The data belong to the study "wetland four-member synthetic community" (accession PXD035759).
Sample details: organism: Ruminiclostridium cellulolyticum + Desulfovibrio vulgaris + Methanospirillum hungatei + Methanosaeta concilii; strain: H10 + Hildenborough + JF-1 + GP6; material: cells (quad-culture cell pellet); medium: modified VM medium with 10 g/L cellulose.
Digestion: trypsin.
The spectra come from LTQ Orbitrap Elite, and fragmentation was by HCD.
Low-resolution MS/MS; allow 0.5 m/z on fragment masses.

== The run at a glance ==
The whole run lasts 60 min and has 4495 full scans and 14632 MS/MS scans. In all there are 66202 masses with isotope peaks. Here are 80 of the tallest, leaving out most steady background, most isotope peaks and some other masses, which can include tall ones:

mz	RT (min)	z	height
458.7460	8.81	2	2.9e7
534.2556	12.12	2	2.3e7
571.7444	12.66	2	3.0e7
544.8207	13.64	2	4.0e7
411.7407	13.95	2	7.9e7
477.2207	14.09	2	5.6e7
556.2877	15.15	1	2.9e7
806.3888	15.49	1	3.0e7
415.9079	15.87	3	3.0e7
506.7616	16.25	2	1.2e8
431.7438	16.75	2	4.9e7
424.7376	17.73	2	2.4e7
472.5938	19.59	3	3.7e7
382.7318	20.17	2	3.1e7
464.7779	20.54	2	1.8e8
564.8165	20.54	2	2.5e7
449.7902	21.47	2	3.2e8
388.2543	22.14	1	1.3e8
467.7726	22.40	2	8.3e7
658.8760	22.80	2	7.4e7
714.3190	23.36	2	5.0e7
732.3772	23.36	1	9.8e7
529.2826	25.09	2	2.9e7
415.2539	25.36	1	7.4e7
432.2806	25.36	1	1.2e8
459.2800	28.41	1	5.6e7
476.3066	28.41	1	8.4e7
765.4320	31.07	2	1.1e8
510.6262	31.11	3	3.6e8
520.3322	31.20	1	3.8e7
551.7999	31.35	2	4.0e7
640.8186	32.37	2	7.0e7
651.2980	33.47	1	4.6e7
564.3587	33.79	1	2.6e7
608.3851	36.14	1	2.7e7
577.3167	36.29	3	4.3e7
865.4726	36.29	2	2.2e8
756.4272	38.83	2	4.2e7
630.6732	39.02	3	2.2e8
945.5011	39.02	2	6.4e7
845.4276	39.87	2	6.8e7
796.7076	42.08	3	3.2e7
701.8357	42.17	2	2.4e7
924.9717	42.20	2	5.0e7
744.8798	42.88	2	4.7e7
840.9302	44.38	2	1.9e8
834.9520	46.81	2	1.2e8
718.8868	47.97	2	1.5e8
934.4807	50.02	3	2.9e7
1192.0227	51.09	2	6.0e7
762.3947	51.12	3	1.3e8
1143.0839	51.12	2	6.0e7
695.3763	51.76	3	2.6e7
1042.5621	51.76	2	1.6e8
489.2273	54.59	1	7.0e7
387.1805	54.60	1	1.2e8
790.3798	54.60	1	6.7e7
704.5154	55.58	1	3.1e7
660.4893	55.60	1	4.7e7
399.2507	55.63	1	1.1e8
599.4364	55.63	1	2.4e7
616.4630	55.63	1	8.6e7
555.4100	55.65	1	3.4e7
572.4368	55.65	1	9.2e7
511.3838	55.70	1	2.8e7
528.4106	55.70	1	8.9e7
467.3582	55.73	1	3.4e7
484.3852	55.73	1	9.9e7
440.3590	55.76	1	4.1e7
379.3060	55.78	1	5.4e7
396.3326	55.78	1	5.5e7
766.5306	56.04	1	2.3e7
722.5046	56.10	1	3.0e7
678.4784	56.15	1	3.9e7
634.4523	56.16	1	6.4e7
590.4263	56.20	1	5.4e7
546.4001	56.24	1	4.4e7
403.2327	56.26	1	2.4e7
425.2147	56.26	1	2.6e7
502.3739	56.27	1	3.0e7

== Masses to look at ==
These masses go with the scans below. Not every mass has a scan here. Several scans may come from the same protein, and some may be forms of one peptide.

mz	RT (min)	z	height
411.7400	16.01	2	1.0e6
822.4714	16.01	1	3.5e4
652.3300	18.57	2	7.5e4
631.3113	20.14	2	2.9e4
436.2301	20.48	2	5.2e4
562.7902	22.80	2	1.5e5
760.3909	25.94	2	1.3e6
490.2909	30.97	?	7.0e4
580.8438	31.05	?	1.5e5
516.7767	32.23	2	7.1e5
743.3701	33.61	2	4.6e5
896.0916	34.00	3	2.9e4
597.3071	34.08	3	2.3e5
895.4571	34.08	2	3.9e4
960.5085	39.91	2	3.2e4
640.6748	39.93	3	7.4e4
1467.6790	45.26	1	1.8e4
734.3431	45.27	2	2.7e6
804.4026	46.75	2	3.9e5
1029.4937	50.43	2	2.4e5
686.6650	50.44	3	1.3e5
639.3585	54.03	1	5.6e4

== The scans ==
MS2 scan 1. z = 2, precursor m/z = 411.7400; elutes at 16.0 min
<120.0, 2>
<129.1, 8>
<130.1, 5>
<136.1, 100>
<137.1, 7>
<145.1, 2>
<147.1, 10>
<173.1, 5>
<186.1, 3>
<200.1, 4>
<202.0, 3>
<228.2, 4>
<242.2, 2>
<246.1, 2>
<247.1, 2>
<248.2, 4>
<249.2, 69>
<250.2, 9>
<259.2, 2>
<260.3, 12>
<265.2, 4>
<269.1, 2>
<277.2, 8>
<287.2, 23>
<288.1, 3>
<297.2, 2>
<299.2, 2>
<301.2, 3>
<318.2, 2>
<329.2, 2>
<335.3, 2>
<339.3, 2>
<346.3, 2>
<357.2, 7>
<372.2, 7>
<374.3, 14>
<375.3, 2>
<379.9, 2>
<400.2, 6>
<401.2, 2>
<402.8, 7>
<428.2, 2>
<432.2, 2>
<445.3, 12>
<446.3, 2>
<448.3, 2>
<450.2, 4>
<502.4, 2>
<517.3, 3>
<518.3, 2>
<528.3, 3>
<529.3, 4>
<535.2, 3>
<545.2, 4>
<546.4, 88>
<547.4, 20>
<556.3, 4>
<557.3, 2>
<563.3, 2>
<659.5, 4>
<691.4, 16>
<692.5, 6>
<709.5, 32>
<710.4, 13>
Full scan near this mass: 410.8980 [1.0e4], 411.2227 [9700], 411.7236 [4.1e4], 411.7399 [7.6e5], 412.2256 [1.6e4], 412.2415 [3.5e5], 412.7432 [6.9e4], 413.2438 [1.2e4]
Possible peptides:
#1 LYTANLK (98%)
Labelled peaks: 136.1 (immonium Y); 147.1 (y1); 249.2 (a2); 259.2 (b2-H2O); 260.3 (y2); 277.2 (b2); 357.2 (y3-NH3); 374.3 (y3); 375.3 (y3 M+1); 445.3 (y4); 446.3 (y4 M+1); 528.3 (y5-H2O); 529.3 (y5-NH3); 545.2 (b5-H2O); 546.4 (y5); 547.4 (y5 M+1); 563.3 (b5); 659.5 (b6-NH3); 691.4 (y6-H2O); 709.5 (y6); 710.4 (y6 M+1)

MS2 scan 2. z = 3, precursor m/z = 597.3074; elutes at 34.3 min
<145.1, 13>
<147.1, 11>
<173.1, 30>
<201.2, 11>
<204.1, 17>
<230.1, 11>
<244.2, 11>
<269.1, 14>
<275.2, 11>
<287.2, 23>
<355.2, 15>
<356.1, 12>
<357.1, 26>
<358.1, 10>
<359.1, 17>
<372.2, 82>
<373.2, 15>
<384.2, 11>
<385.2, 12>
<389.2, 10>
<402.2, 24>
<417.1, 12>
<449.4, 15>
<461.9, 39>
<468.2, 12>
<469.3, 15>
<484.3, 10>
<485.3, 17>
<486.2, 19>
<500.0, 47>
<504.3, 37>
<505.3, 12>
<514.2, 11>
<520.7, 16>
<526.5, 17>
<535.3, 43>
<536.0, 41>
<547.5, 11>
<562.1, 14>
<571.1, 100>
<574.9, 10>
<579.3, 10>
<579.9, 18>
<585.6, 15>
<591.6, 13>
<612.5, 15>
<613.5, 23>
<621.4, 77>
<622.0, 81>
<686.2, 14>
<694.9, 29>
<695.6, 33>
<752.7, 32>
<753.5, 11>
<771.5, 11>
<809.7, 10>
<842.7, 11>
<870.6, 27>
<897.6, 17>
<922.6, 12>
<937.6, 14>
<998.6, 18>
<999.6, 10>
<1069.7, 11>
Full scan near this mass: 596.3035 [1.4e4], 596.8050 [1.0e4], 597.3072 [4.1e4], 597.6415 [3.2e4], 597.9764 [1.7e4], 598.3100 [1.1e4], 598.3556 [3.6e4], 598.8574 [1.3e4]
Possible peptides:
#1 DGNDFTAATGNLKIPAGK (99%)
Labelled peaks: 145.1 (a2); 147.1 (y1); 173.1 (b2); 204.1 (y2); 269.1 (b3-H2O); 275.2 (y3); 287.2 (b3); 355.2 (y4-NH3); 372.2 (y4); 373.2 (y4 M+1); 384.2 (b4-H2O); 385.2 (b4-NH3); 402.2 (b4); 449.4 (y9²⁺); 485.3 (y5); 500.0 (y10²⁺); 535.3 (y11²⁺); 571.1 (y12²⁺); 591.6 (precursor-H2O³⁺); 613.5 (y6); 621.4 (y13²⁺); 694.9 (y14²⁺); 752.7 (y15²⁺); 809.7 (y16²⁺); 897.6 (y9); 998.6 (y10); 999.6 (y10 M+1); 1069.7 (y11)

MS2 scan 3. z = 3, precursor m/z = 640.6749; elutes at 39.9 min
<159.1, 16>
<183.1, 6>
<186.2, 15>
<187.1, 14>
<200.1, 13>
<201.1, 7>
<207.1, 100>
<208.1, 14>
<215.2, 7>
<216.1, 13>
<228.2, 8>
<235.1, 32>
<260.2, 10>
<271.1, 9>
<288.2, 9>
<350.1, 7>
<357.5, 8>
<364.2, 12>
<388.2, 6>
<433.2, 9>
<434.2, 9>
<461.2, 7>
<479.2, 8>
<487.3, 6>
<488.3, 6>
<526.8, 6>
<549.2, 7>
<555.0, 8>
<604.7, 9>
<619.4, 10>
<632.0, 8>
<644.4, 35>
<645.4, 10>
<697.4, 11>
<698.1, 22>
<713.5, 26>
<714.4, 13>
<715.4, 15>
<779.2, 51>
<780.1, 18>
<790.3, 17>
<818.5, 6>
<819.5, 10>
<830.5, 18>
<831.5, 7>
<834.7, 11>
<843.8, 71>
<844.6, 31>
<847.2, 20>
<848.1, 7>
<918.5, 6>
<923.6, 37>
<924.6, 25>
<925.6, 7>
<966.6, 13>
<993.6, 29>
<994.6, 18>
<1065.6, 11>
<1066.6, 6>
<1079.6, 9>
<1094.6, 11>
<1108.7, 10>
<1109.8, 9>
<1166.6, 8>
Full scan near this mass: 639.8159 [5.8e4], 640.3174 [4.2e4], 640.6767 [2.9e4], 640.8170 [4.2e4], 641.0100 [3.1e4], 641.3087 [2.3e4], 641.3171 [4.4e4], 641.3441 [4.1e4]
Possible peptides:
#1 SFEYDAVGKPLPEVQIK (99%)
Labelled peaks: 207.1 (a2); 235.1 (b2); 260.2 (y2); 357.5 (y6²⁺ or b6²⁺); 364.2 (b3); 388.2 (y3); 487.3 (y4); 526.8 (y9²⁺); 555.0 (y10²⁺); 604.7 (y11²⁺ or b11²⁺); 697.4 (y13²⁺); 713.5 (y6); 714.4 (y6 M+1); 779.2 (y14²⁺); 834.7 (y15-H2O²⁺); 843.8 (y15²⁺); 923.6 (y8); 924.6 (y8 M+1); 1094.6 (b10); 1108.7 (y10)

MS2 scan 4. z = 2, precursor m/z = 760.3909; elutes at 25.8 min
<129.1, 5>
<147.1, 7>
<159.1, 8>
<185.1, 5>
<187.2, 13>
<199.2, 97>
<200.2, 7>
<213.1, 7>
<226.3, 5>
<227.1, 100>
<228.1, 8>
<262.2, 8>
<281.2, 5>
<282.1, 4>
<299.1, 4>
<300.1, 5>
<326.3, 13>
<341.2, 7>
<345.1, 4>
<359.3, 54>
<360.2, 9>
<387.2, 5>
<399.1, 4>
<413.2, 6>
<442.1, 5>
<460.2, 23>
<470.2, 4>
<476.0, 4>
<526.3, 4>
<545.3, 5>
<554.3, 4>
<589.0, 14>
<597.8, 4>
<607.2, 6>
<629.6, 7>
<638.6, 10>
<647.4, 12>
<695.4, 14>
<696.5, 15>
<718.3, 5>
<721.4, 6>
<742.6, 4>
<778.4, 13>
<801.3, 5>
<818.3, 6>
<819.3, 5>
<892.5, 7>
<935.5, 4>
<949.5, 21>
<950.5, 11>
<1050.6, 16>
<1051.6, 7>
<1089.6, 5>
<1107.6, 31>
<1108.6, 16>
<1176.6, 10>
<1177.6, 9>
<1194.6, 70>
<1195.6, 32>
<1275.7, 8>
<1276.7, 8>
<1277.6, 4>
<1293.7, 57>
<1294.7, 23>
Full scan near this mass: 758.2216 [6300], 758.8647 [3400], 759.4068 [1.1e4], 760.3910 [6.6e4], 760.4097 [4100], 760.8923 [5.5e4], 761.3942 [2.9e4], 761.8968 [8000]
Possible peptides:
#1 LIVSGTGNGNFTPDK (99%)
Labelled peaks: 129.1 (y1-H2O); 147.1 (y1); 199.2 (a2); 227.1 (b2); 262.2 (y2); 326.3 (b3); 341.2 (y3-H2O); 359.3 (y3); 360.2 (y3 M+1); 413.2 (b4); 460.2 (y4); 589.0 (y12-H2O²⁺); 597.8 (y12²⁺); 638.6 (y13-H2O²⁺); 647.4 (y13²⁺); 721.4 (y6); 742.6 (b8); 778.4 (y7); 892.5 (y8); 949.5 (y9); 950.5 (y9 M+1); 1050.6 (y10); 1051.6 (y10 M+1); 1089.6 (y11-H2O); 1107.6 (y11); 1108.6 (y11 M+1); 1176.6 (y12-H2O); 1194.6 (y12); 1195.6 (y12 M+1); 1275.7 (y13-H2O); 1276.7 (y13-NH3); 1277.6 (y13-NH3 M+1); 1293.7 (y13); 1294.7 (y13 M+1)

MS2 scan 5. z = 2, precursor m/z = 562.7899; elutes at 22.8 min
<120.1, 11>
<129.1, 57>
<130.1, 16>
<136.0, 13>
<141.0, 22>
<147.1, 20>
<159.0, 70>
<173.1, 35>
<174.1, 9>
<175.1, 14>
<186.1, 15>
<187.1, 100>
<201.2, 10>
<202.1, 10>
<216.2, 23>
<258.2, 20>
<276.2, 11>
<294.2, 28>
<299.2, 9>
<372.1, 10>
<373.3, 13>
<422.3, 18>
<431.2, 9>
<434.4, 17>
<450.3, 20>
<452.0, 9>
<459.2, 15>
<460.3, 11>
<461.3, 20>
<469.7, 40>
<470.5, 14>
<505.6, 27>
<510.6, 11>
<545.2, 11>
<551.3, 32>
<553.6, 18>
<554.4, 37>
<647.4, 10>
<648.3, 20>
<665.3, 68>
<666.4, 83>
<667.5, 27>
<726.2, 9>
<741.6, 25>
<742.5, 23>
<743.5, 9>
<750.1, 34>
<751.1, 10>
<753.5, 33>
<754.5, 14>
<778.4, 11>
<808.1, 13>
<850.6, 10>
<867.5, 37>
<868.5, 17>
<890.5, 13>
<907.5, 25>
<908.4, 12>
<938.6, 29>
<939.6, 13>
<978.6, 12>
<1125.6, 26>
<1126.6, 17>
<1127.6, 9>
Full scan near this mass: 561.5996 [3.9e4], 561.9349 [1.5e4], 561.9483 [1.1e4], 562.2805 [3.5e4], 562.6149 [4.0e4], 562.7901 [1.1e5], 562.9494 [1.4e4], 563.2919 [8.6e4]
Possible peptides:
#1 DAANSPFKFK (99%)
Labelled peaks: 120.1 (immonium F); 129.1 (y1-H2O); 147.1 (y1); 159.0 (a2); 187.1 (b2); 258.2 (b3); 276.2 (y2-H2O); 294.2 (y2); 372.1 (b4); 422.3 (y3); 431.2 (a5); 434.4 (y7²⁺); 459.2 (b5); 469.7 (y8²⁺); 505.6 (y9²⁺); 551.3 (y4-H2O); 666.4 (y5); 667.5 (y5 M+1); 753.5 (y6); 754.5 (y6 M+1); 867.5 (y7); 868.5 (y7 M+1); 938.6 (y8); 939.6 (y8 M+1); 978.6 (b9)

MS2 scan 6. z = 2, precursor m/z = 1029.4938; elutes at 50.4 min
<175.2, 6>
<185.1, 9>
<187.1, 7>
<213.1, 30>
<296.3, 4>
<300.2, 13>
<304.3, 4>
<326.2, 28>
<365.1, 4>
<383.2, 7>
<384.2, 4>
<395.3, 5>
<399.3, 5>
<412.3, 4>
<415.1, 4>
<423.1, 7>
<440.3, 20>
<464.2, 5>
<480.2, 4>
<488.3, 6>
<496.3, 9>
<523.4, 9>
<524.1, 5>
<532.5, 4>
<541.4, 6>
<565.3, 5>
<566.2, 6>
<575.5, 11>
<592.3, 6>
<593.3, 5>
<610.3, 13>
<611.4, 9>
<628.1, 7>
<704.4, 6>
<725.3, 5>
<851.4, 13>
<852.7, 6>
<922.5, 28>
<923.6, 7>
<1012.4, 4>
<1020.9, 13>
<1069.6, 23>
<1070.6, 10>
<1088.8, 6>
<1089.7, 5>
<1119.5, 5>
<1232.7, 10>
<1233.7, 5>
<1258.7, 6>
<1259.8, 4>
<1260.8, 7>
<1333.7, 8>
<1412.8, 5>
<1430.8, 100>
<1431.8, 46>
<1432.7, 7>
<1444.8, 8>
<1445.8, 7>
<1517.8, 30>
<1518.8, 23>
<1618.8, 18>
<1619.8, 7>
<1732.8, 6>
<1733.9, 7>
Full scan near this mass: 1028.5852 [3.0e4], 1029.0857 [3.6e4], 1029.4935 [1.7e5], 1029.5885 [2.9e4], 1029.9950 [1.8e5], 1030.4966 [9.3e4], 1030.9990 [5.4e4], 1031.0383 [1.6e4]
Possible peptides:
#1 PDLNTSPTYFAFESAIER (99%)
Labelled peaks: 175.2 (y1); 185.1 (a2); 213.1 (b2); 304.3 (y2); 326.2 (b3); 399.3 (y3-H2O); 412.3 (a4); 423.1 (b4-NH3); 440.3 (b4); 488.3 (y4); 523.4 (b5-H2O); 541.4 (b5); 575.5 (y5); 610.3 (b6-H2O); 704.4 (y6); 725.3 (b7); 851.4 (y7); 922.5 (y8); 1020.9 (precursor-H2O²⁺); 1069.6 (y9); 1070.6 (y9 M+1); 1232.7 (y10); 1233.7 (y10 M+1); 1333.7 (y11); 1412.8 (y12-H2O); 1430.8 (y12); 1431.8 (y12 M+1); 1517.8 (y13); 1518.8 (y13 M+1); 1618.8 (y14); 1619.8 (y14 M+1); 1732.8 (y15); 1733.9 (y15 M+1)

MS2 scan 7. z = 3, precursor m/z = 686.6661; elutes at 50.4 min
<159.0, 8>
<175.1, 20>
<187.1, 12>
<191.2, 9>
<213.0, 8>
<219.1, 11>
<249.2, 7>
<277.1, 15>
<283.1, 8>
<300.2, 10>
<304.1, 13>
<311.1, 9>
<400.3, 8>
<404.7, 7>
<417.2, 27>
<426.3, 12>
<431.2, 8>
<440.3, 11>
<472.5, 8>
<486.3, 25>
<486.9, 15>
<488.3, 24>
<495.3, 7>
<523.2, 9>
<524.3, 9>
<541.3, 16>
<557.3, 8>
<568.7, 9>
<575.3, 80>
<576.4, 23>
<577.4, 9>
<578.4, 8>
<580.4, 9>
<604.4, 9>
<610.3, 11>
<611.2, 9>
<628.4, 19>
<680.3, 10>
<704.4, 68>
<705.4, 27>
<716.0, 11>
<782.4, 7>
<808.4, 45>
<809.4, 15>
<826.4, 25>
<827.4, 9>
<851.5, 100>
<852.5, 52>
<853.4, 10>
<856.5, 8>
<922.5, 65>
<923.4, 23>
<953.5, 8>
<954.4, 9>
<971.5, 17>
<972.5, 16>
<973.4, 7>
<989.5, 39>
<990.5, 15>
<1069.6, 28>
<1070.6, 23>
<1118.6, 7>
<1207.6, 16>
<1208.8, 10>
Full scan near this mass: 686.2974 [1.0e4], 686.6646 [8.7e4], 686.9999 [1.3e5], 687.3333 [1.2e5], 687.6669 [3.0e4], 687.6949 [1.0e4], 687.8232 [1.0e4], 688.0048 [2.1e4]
Same neutral mass as scan 6, in a different charge state and at about the same time. Recurring here: scan 6's y1, y2, y4, y5, y6, y7, y8 and y9.
Possible peptides:
#1 PDLNTSPTYFAFESAIER (99%)
Labelled peaks: 175.1 (y1); 213.0 (b2); 304.1 (y2); 400.3 (y3-NH3); 417.2 (y3); 426.3 (y7²⁺); 440.3 (b4); 486.3 (b9-H2O²⁺); 488.3 (y4); 495.3 (b9²⁺); 523.2 (b5-H2O); 524.3 (b5-NH3); 541.3 (b5); 557.3 (y5-H2O); 568.7 (b10²⁺); 575.3 (y5); 576.4 (y5 M+1); 604.4 (b11²⁺); 610.3 (b6-H2O); 628.4 (b6); 704.4 (y6); 705.4 (y6 M+1); 716.0 (y12²⁺); 808.4 (b8-H2O); 826.4 (b8); 827.4 (b8 M+1); 851.5 (y7); 852.5 (y7 M+1); 922.5 (y8); 971.5 (b9-H2O); 989.5 (b9); 990.5 (b9 M+1); 1069.6 (y9); 1070.6 (y9 M+1); 1118.6 (b10-H2O); 1207.6 (b11); 1208.8 (b11 M+1)

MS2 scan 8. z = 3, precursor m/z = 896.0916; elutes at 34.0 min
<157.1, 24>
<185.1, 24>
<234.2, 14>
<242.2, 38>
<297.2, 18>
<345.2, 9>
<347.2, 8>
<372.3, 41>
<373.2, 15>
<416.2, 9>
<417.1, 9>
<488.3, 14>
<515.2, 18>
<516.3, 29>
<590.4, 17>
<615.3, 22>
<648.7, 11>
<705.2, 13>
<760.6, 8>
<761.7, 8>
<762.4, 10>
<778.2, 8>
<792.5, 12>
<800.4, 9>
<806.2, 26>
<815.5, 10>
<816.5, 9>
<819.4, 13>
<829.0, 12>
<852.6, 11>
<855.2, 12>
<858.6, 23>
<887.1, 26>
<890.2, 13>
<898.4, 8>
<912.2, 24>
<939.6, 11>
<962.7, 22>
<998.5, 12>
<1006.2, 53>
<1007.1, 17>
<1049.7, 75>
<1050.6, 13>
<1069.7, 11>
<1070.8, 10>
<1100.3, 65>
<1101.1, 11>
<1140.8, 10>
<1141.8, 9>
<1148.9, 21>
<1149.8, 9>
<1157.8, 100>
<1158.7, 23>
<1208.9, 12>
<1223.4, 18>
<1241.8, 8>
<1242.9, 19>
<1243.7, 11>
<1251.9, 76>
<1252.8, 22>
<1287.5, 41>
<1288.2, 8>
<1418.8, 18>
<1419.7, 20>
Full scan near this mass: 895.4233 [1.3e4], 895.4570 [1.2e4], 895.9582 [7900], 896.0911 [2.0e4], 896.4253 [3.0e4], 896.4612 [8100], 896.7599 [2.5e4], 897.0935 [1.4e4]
Possible peptides:
#1 IAGMDTSSTNADNLNNKFSDSGVISK (99%)
Labelled peaks: 157.1 (a2); 185.1 (b2); 234.2 (y2); 242.2 (b3); 347.2 (y3); 488.3 (b5); 590.4 (y6); 705.2 (y13²⁺ or y7); 762.4 (y14²⁺); 792.5 (y8); 819.4 (y15²⁺); 855.2 (y16²⁺); 858.6 (y25³⁺); 890.2 (precursor-H2O³⁺); 912.2 (y17²⁺); 939.6 (y9); 962.7 (y18²⁺); 1006.2 (y19²⁺); 1049.7 (y20²⁺); 1100.3 (y21²⁺); 1157.8 (y22²⁺); 1223.4 (y23²⁺); 1251.9 (y24²⁺); 1287.5 (y25²⁺)

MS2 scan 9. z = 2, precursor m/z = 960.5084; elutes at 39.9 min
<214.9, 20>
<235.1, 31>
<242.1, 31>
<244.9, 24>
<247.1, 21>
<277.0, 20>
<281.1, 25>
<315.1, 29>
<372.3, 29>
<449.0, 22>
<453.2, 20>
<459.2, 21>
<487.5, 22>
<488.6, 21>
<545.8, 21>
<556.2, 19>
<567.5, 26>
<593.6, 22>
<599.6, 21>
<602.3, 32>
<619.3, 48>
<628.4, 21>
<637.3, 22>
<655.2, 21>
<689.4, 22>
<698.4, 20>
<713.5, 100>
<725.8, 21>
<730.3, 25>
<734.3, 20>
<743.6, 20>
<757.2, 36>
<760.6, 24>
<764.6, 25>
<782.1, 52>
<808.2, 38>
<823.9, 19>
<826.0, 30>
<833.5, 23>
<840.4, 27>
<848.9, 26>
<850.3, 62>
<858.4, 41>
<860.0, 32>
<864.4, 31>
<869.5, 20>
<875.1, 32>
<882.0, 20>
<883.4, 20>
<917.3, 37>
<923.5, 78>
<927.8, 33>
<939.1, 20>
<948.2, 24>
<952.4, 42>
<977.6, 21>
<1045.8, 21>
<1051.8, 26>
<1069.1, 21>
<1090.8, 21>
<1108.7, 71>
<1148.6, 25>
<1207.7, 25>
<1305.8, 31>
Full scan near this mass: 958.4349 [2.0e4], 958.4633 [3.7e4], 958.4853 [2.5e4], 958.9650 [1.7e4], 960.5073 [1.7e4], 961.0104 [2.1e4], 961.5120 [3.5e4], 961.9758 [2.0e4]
Same neutral mass as scan 3, in a different charge state and at about the same time. Recurring here: scan 3's b2, y4, y6, y8 and y10.
Possible peptides:
#1 SFEYDAVGKPLPEVQIK (98%)
Labelled peaks: 235.1 (b2); 242.1 (y2-H2O); 487.5 (y4); 713.5 (y6); 869.5 (b8); 917.3 (y16²⁺); 923.5 (y8); 952.4 (precursor-NH3²⁺); 1051.8 (y9); 1090.8 (y10-H2O); 1108.7 (y10); 1207.7 (y11 or b11)

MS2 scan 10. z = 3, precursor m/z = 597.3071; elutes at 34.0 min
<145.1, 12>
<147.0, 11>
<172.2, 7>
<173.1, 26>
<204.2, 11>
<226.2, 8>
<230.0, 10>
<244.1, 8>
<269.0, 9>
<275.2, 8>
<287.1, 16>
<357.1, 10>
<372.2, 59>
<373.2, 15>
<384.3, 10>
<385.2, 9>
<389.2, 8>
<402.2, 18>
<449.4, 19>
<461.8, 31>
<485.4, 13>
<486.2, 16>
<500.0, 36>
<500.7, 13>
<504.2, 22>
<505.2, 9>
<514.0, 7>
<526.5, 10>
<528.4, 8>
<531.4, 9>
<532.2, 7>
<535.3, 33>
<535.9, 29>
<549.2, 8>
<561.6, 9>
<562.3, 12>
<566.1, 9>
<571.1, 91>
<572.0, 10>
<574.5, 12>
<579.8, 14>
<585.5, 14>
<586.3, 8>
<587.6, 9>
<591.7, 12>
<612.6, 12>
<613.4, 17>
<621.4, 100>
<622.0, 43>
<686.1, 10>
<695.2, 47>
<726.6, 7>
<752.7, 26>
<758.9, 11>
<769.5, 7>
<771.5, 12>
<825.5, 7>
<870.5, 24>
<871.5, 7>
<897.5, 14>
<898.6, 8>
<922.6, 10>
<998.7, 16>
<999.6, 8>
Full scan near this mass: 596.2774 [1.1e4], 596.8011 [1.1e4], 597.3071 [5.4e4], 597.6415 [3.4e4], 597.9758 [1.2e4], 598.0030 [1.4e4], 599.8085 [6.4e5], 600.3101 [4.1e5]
The same precursor as scan 2 and at about the same time. Shared peaks include that scan's y9²⁺, y10, y10²⁺, y11²⁺, y12²⁺, y13²⁺, y14²⁺ and y15²⁺.
Possible peptides:
#1 DGNDFTAATGNLKIPAGK (99%)
Labelled peaks: 145.1 (a2); 147.0 (y1); 173.1 (b2); 204.2 (y2); 275.2 (y3); 287.1 (b3); 372.2 (y4); 373.2 (y4 M+1); 402.2 (b4); 449.4 (y9²⁺); 485.4 (y5); 500.0 (y10²⁺); 526.5 (y11-H2O²⁺); 535.3 (y11²⁺); 549.2 (b5); 571.1 (y12²⁺); 613.4 (y6); 621.4 (y13²⁺); 695.2 (y14²⁺); 726.6 (y7); 752.7 (y15²⁺); 897.5 (y9); 898.6 (y9 M+1); 998.7 (y10); 999.6 (y10 M+1)

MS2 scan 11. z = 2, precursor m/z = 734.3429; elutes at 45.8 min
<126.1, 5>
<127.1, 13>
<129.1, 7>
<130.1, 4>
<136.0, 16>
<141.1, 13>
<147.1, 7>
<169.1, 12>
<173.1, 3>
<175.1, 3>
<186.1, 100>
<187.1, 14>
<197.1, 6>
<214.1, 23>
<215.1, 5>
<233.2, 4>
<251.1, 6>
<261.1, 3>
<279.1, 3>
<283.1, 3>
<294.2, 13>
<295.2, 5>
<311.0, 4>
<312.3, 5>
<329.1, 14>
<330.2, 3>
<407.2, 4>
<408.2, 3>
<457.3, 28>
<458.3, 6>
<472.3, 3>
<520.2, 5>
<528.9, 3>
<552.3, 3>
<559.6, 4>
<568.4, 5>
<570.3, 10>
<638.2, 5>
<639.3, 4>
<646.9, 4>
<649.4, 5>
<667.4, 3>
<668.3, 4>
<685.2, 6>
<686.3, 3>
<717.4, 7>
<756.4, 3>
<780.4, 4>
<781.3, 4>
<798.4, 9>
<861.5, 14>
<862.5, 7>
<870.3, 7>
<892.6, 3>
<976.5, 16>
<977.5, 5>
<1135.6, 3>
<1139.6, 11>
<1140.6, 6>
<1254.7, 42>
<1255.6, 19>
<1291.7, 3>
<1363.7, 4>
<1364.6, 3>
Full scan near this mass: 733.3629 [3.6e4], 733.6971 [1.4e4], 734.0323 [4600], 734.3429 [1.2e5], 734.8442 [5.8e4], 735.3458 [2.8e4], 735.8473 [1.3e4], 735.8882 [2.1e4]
Possible peptides:
#1 NVDYDGSFIYFK (99%)
Labelled peaks: 129.1 (y1-H2O); 136.0 (immonium Y); 147.1 (y1); 186.1 (a2); 197.1 (b2-NH3); 214.1 (b2); 294.2 (y2); 312.3 (b3-NH3); 329.1 (b3); 457.3 (y3); 458.3 (y3 M+1); 552.3 (y4-H2O); 570.3 (y4); 717.4 (y5); 861.5 (y7); 862.5 (y7 M+1); 976.5 (y8); 977.5 (y8 M+1); 1139.6 (y9); 1140.6 (y9 M+1); 1254.7 (y10); 1255.6 (y10 M+1)

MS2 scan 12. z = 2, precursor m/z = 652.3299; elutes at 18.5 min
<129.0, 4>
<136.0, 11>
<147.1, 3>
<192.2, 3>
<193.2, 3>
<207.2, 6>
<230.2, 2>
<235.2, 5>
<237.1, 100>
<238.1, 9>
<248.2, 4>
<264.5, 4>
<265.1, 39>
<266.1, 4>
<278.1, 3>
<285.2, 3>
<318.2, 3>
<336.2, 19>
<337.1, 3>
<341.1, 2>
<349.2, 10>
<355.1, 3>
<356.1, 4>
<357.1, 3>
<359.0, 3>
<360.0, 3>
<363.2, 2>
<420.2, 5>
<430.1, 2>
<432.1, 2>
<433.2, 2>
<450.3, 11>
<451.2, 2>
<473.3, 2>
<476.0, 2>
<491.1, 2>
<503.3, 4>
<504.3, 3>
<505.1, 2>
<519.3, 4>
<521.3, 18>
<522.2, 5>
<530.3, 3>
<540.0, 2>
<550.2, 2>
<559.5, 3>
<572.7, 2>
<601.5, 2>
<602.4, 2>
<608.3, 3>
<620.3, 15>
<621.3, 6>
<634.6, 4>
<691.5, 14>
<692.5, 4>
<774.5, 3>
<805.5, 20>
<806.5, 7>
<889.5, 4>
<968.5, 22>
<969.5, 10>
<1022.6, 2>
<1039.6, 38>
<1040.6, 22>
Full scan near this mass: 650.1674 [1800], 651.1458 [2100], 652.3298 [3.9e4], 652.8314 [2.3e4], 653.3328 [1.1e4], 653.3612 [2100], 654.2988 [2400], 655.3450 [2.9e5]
Possible peptides:
#1 TYAYNAVATTTK (99%)
Labelled peaks: 136.0 (immonium Y); 147.1 (y1); 230.2 (y2-H2O); 237.1 (a2); 248.2 (y2); 265.1 (b2); 318.2 (b3-H2O); 336.2 (b3); 349.2 (y3); 433.2 (y4-NH3); 450.3 (y4); 451.2 (y4 M+1); 503.3 (y5-H2O); 521.3 (y5); 522.2 (y5 M+1); 620.3 (y6); 621.3 (y6 M+1); 691.5 (y7); 692.5 (y7 M+1); 805.5 (y8); 806.5 (y8 M+1); 968.5 (y9); 969.5 (y9 M+1); 1022.6 (y10-NH3); 1039.6 (y10); 1040.6 (y10 M+1)

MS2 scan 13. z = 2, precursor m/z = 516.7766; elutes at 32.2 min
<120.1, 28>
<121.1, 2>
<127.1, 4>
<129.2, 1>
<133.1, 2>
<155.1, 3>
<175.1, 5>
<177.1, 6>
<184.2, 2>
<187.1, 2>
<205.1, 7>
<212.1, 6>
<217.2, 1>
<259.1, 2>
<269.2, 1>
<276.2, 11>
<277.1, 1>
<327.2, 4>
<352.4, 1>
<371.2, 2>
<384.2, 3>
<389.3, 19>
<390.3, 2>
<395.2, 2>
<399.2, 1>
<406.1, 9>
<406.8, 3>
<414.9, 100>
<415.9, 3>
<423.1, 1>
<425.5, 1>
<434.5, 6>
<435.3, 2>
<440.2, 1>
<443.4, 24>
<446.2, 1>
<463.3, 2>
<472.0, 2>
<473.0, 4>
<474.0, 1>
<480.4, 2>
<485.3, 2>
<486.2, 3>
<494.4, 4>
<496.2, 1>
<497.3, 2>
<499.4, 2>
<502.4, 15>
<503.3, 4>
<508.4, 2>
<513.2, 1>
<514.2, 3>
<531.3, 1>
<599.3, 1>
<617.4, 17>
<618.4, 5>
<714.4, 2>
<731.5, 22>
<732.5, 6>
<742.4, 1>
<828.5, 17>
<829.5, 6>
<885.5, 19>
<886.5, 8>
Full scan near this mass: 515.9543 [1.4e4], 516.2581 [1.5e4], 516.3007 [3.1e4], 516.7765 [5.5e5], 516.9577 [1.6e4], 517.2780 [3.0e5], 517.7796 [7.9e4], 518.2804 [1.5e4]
Possible peptides:
#1 FGPNDLITR (99%)
Labelled peaks: 175.1 (y1); 177.1 (a2); 187.1 (b2-H2O); 205.1 (b2); 276.2 (y2); 389.3 (y3); 390.3 (y3 M+1); 414.9 (y7²⁺); 443.4 (y8²⁺); 502.4 (y4); 514.2 (b5-NH3); 617.4 (y5); 618.4 (y5 M+1); 731.5 (y6); 732.5 (y6 M+1); 828.5 (y7); 829.5 (y7 M+1); 885.5 (y8); 886.5 (y8 M+1)

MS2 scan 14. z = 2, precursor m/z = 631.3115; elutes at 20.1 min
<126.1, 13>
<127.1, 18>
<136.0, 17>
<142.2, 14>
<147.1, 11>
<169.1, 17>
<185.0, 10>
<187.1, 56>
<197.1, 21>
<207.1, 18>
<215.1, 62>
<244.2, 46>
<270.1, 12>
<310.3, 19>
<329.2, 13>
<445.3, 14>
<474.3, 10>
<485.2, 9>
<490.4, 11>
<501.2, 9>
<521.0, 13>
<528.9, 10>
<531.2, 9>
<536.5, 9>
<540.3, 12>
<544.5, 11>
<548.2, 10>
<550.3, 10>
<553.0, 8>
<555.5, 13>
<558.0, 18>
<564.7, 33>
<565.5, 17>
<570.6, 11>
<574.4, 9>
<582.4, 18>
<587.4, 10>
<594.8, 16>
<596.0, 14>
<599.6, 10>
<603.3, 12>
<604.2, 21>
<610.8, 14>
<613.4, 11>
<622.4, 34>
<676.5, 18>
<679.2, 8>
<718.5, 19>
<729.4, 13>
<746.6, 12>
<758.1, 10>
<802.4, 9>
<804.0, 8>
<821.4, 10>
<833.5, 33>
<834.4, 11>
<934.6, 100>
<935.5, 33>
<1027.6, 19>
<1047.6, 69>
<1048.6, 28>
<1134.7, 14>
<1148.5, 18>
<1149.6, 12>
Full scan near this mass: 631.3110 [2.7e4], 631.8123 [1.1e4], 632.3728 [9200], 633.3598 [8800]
Possible peptides:
#1 LTITDDETEPK (99%)
Labelled peaks: 147.1 (y1); 187.1 (a2); 197.1 (b2-H2O); 215.1 (b2); 244.2 (y2); 310.3 (b3-H2O); 474.3 (y4); 544.5 (b5); 603.3 (y5); 622.4 (precursor-H2O²⁺); 718.5 (y6); 833.5 (y7); 834.4 (y7 M+1); 934.6 (y8); 935.5 (y8 M+1); 1047.6 (y9); 1048.6 (y9 M+1); 1148.5 (y10); 1149.6 (y10 M+1)

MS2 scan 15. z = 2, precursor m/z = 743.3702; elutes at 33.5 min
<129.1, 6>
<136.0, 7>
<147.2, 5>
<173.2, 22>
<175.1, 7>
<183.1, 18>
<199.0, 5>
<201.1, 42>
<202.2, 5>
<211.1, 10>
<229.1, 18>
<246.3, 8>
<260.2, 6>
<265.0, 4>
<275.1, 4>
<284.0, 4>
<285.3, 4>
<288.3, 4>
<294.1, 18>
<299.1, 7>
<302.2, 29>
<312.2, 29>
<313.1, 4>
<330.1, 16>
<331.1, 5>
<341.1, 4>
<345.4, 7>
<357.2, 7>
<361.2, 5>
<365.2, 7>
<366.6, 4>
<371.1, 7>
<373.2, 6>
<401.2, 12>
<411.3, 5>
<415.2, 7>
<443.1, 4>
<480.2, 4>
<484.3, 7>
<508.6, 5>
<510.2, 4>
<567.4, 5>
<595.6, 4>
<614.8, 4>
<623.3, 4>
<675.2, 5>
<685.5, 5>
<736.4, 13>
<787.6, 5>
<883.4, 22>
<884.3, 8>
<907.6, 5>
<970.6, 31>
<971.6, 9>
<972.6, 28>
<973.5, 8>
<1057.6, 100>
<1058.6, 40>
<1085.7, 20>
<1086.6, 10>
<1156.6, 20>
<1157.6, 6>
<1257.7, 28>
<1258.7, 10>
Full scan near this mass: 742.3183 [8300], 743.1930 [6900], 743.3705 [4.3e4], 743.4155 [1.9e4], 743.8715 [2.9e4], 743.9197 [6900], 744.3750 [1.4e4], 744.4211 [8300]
Possible peptides:
#1 EVTVSSFNNYVAR (99%)
Labelled peaks: 136.0 (immonium Y); 175.1 (y1); 201.1 (a2); 211.1 (b2-H2O); 229.1 (b2); 246.3 (y2); 302.2 (a3); 312.2 (b3-H2O); 330.1 (b3); 345.4 (y3); 401.2 (a4); 411.3 (b4-H2O); 736.4 (y6); 883.4 (y7); 884.3 (y7 M+1); 970.6 (y8); 971.6 (y8 M+1); 1057.6 (y9); 1058.6 (y9 M+1); 1156.6 (y10); 1157.6 (y10 M+1); 1257.7 (y11); 1258.7 (y11 M+1)

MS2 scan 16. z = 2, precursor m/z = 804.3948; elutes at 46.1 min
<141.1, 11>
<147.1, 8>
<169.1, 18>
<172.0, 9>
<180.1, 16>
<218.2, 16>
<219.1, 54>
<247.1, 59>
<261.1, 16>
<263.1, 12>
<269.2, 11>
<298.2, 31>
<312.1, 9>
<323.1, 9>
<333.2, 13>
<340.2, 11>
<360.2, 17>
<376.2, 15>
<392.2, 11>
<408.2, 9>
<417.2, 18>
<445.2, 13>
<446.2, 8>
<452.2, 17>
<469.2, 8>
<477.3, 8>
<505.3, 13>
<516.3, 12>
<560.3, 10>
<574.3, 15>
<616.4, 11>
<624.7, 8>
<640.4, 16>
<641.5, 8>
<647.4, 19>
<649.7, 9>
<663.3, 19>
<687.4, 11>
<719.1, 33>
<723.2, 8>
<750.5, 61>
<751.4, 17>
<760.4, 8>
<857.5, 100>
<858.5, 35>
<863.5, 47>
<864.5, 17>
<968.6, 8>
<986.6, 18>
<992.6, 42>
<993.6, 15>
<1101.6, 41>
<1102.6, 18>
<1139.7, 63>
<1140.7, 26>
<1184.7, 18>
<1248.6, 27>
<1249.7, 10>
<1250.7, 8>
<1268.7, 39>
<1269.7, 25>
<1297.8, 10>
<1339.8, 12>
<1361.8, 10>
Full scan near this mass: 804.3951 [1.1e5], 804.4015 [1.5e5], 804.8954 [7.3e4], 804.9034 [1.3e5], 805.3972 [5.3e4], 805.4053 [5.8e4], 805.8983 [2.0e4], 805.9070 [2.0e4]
Possible peptides:
#1 GNPAEFEISFVNAGR (99%)
Labelled peaks: 172.0 (b2); 269.2 (b3); 323.1 (b4-NH3); 340.2 (b4); 417.2 (y4); 452.2 (b5-NH3); 469.2 (b5); 516.3 (y5); 616.4 (b6); 663.3 (y6); 719.1 (y13²⁺); 750.5 (y7); 751.4 (y7 M+1); 863.5 (y8); 864.5 (y8 M+1); 992.6 (y9); 993.6 (y9 M+1); 1139.7 (y10); 1140.7 (y10 M+1); 1268.7 (y11); 1269.7 (y11 M+1); 1339.8 (y12)

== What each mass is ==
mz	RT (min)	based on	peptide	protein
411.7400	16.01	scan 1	LYTANLK	Uncharacterized protein (B8I1J0)
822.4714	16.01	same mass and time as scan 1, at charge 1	LYTANLK	Uncharacterized protein (B8I1J0)
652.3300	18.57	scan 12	TYAYNAVATTTK	Uncharacterized protein (B8I1J0)
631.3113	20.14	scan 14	LTITDDETEPK	Na-Ca exchanger/integrin-beta4 (B8I652)
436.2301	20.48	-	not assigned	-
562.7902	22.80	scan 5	DAANSPFKFK	Na-Ca exchanger/integrin-beta4 (B8I652)
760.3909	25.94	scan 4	LIVSGTGNGNFTPDK	Na-Ca exchanger/integrin-beta4 (B8I652)
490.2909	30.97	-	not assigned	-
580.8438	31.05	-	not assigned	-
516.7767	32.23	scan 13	FGPNDLITR	Na-Ca exchanger/integrin-beta4 (B8I652)
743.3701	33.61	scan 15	EVTVSSFNNYVAR	Na-Ca exchanger/integrin-beta4 (B8I652)
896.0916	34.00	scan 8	IAGMDTSSTNADNLNNKFSDSGVISK	Na-Ca exchanger/integrin-beta4 (B8I652)
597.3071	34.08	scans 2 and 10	DGNDFTAATGNLKIPAGK	Na-Ca exchanger/integrin-beta4 (B8I652)
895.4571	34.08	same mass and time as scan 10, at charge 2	DGNDFTAATGNLKIPAGK	Na-Ca exchanger/integrin-beta4 (B8I652)
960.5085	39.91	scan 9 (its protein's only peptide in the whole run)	SFEYDAVGKPLPEVQIK	AMP-dependent synthetase and ligase (B8I0Y5) (rests on one peptide)
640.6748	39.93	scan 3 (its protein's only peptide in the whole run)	SFEYDAVGKPLPEVQIK	AMP-dependent synthetase and ligase (B8I0Y5) (rests on one peptide)
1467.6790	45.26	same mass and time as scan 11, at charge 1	NVDYDGSFIYFK	Uncharacterized protein (B8I1J0)
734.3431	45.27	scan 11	NVDYDGSFIYFK	Uncharacterized protein (B8I1J0)
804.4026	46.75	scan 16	GNPAEFEISFVNAGR	Na-Ca exchanger/integrin-beta4 (B8I652)
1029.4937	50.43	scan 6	PDLNTSPTYFAFESAIER	Na-Ca exchanger/integrin-beta4 (B8I652)
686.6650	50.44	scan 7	PDLNTSPTYFAFESAIER	Na-Ca exchanger/integrin-beta4 (B8I652)
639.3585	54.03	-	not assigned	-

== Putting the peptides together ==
- Scans 1, 11 and 12: 3 peptides of Uncharacterized protein (Ccel_3336, B8I1J0). These scans cover residues 91-97, 126-137 and 339-350 of its 352 residues.
- Scans 2, 4, 5, 6, 7, 8, 10, 13, 14, 15 and 16: 9 peptides of Na-Ca exchanger/integrin-beta4 (Ccel_2489, B8I652). These scans cover residues 94-111, 426-436, 932-949, 1211-1220, 1392-1419, 1498-1512, 1568-1576 and 1589-1614 of its 1661 residues.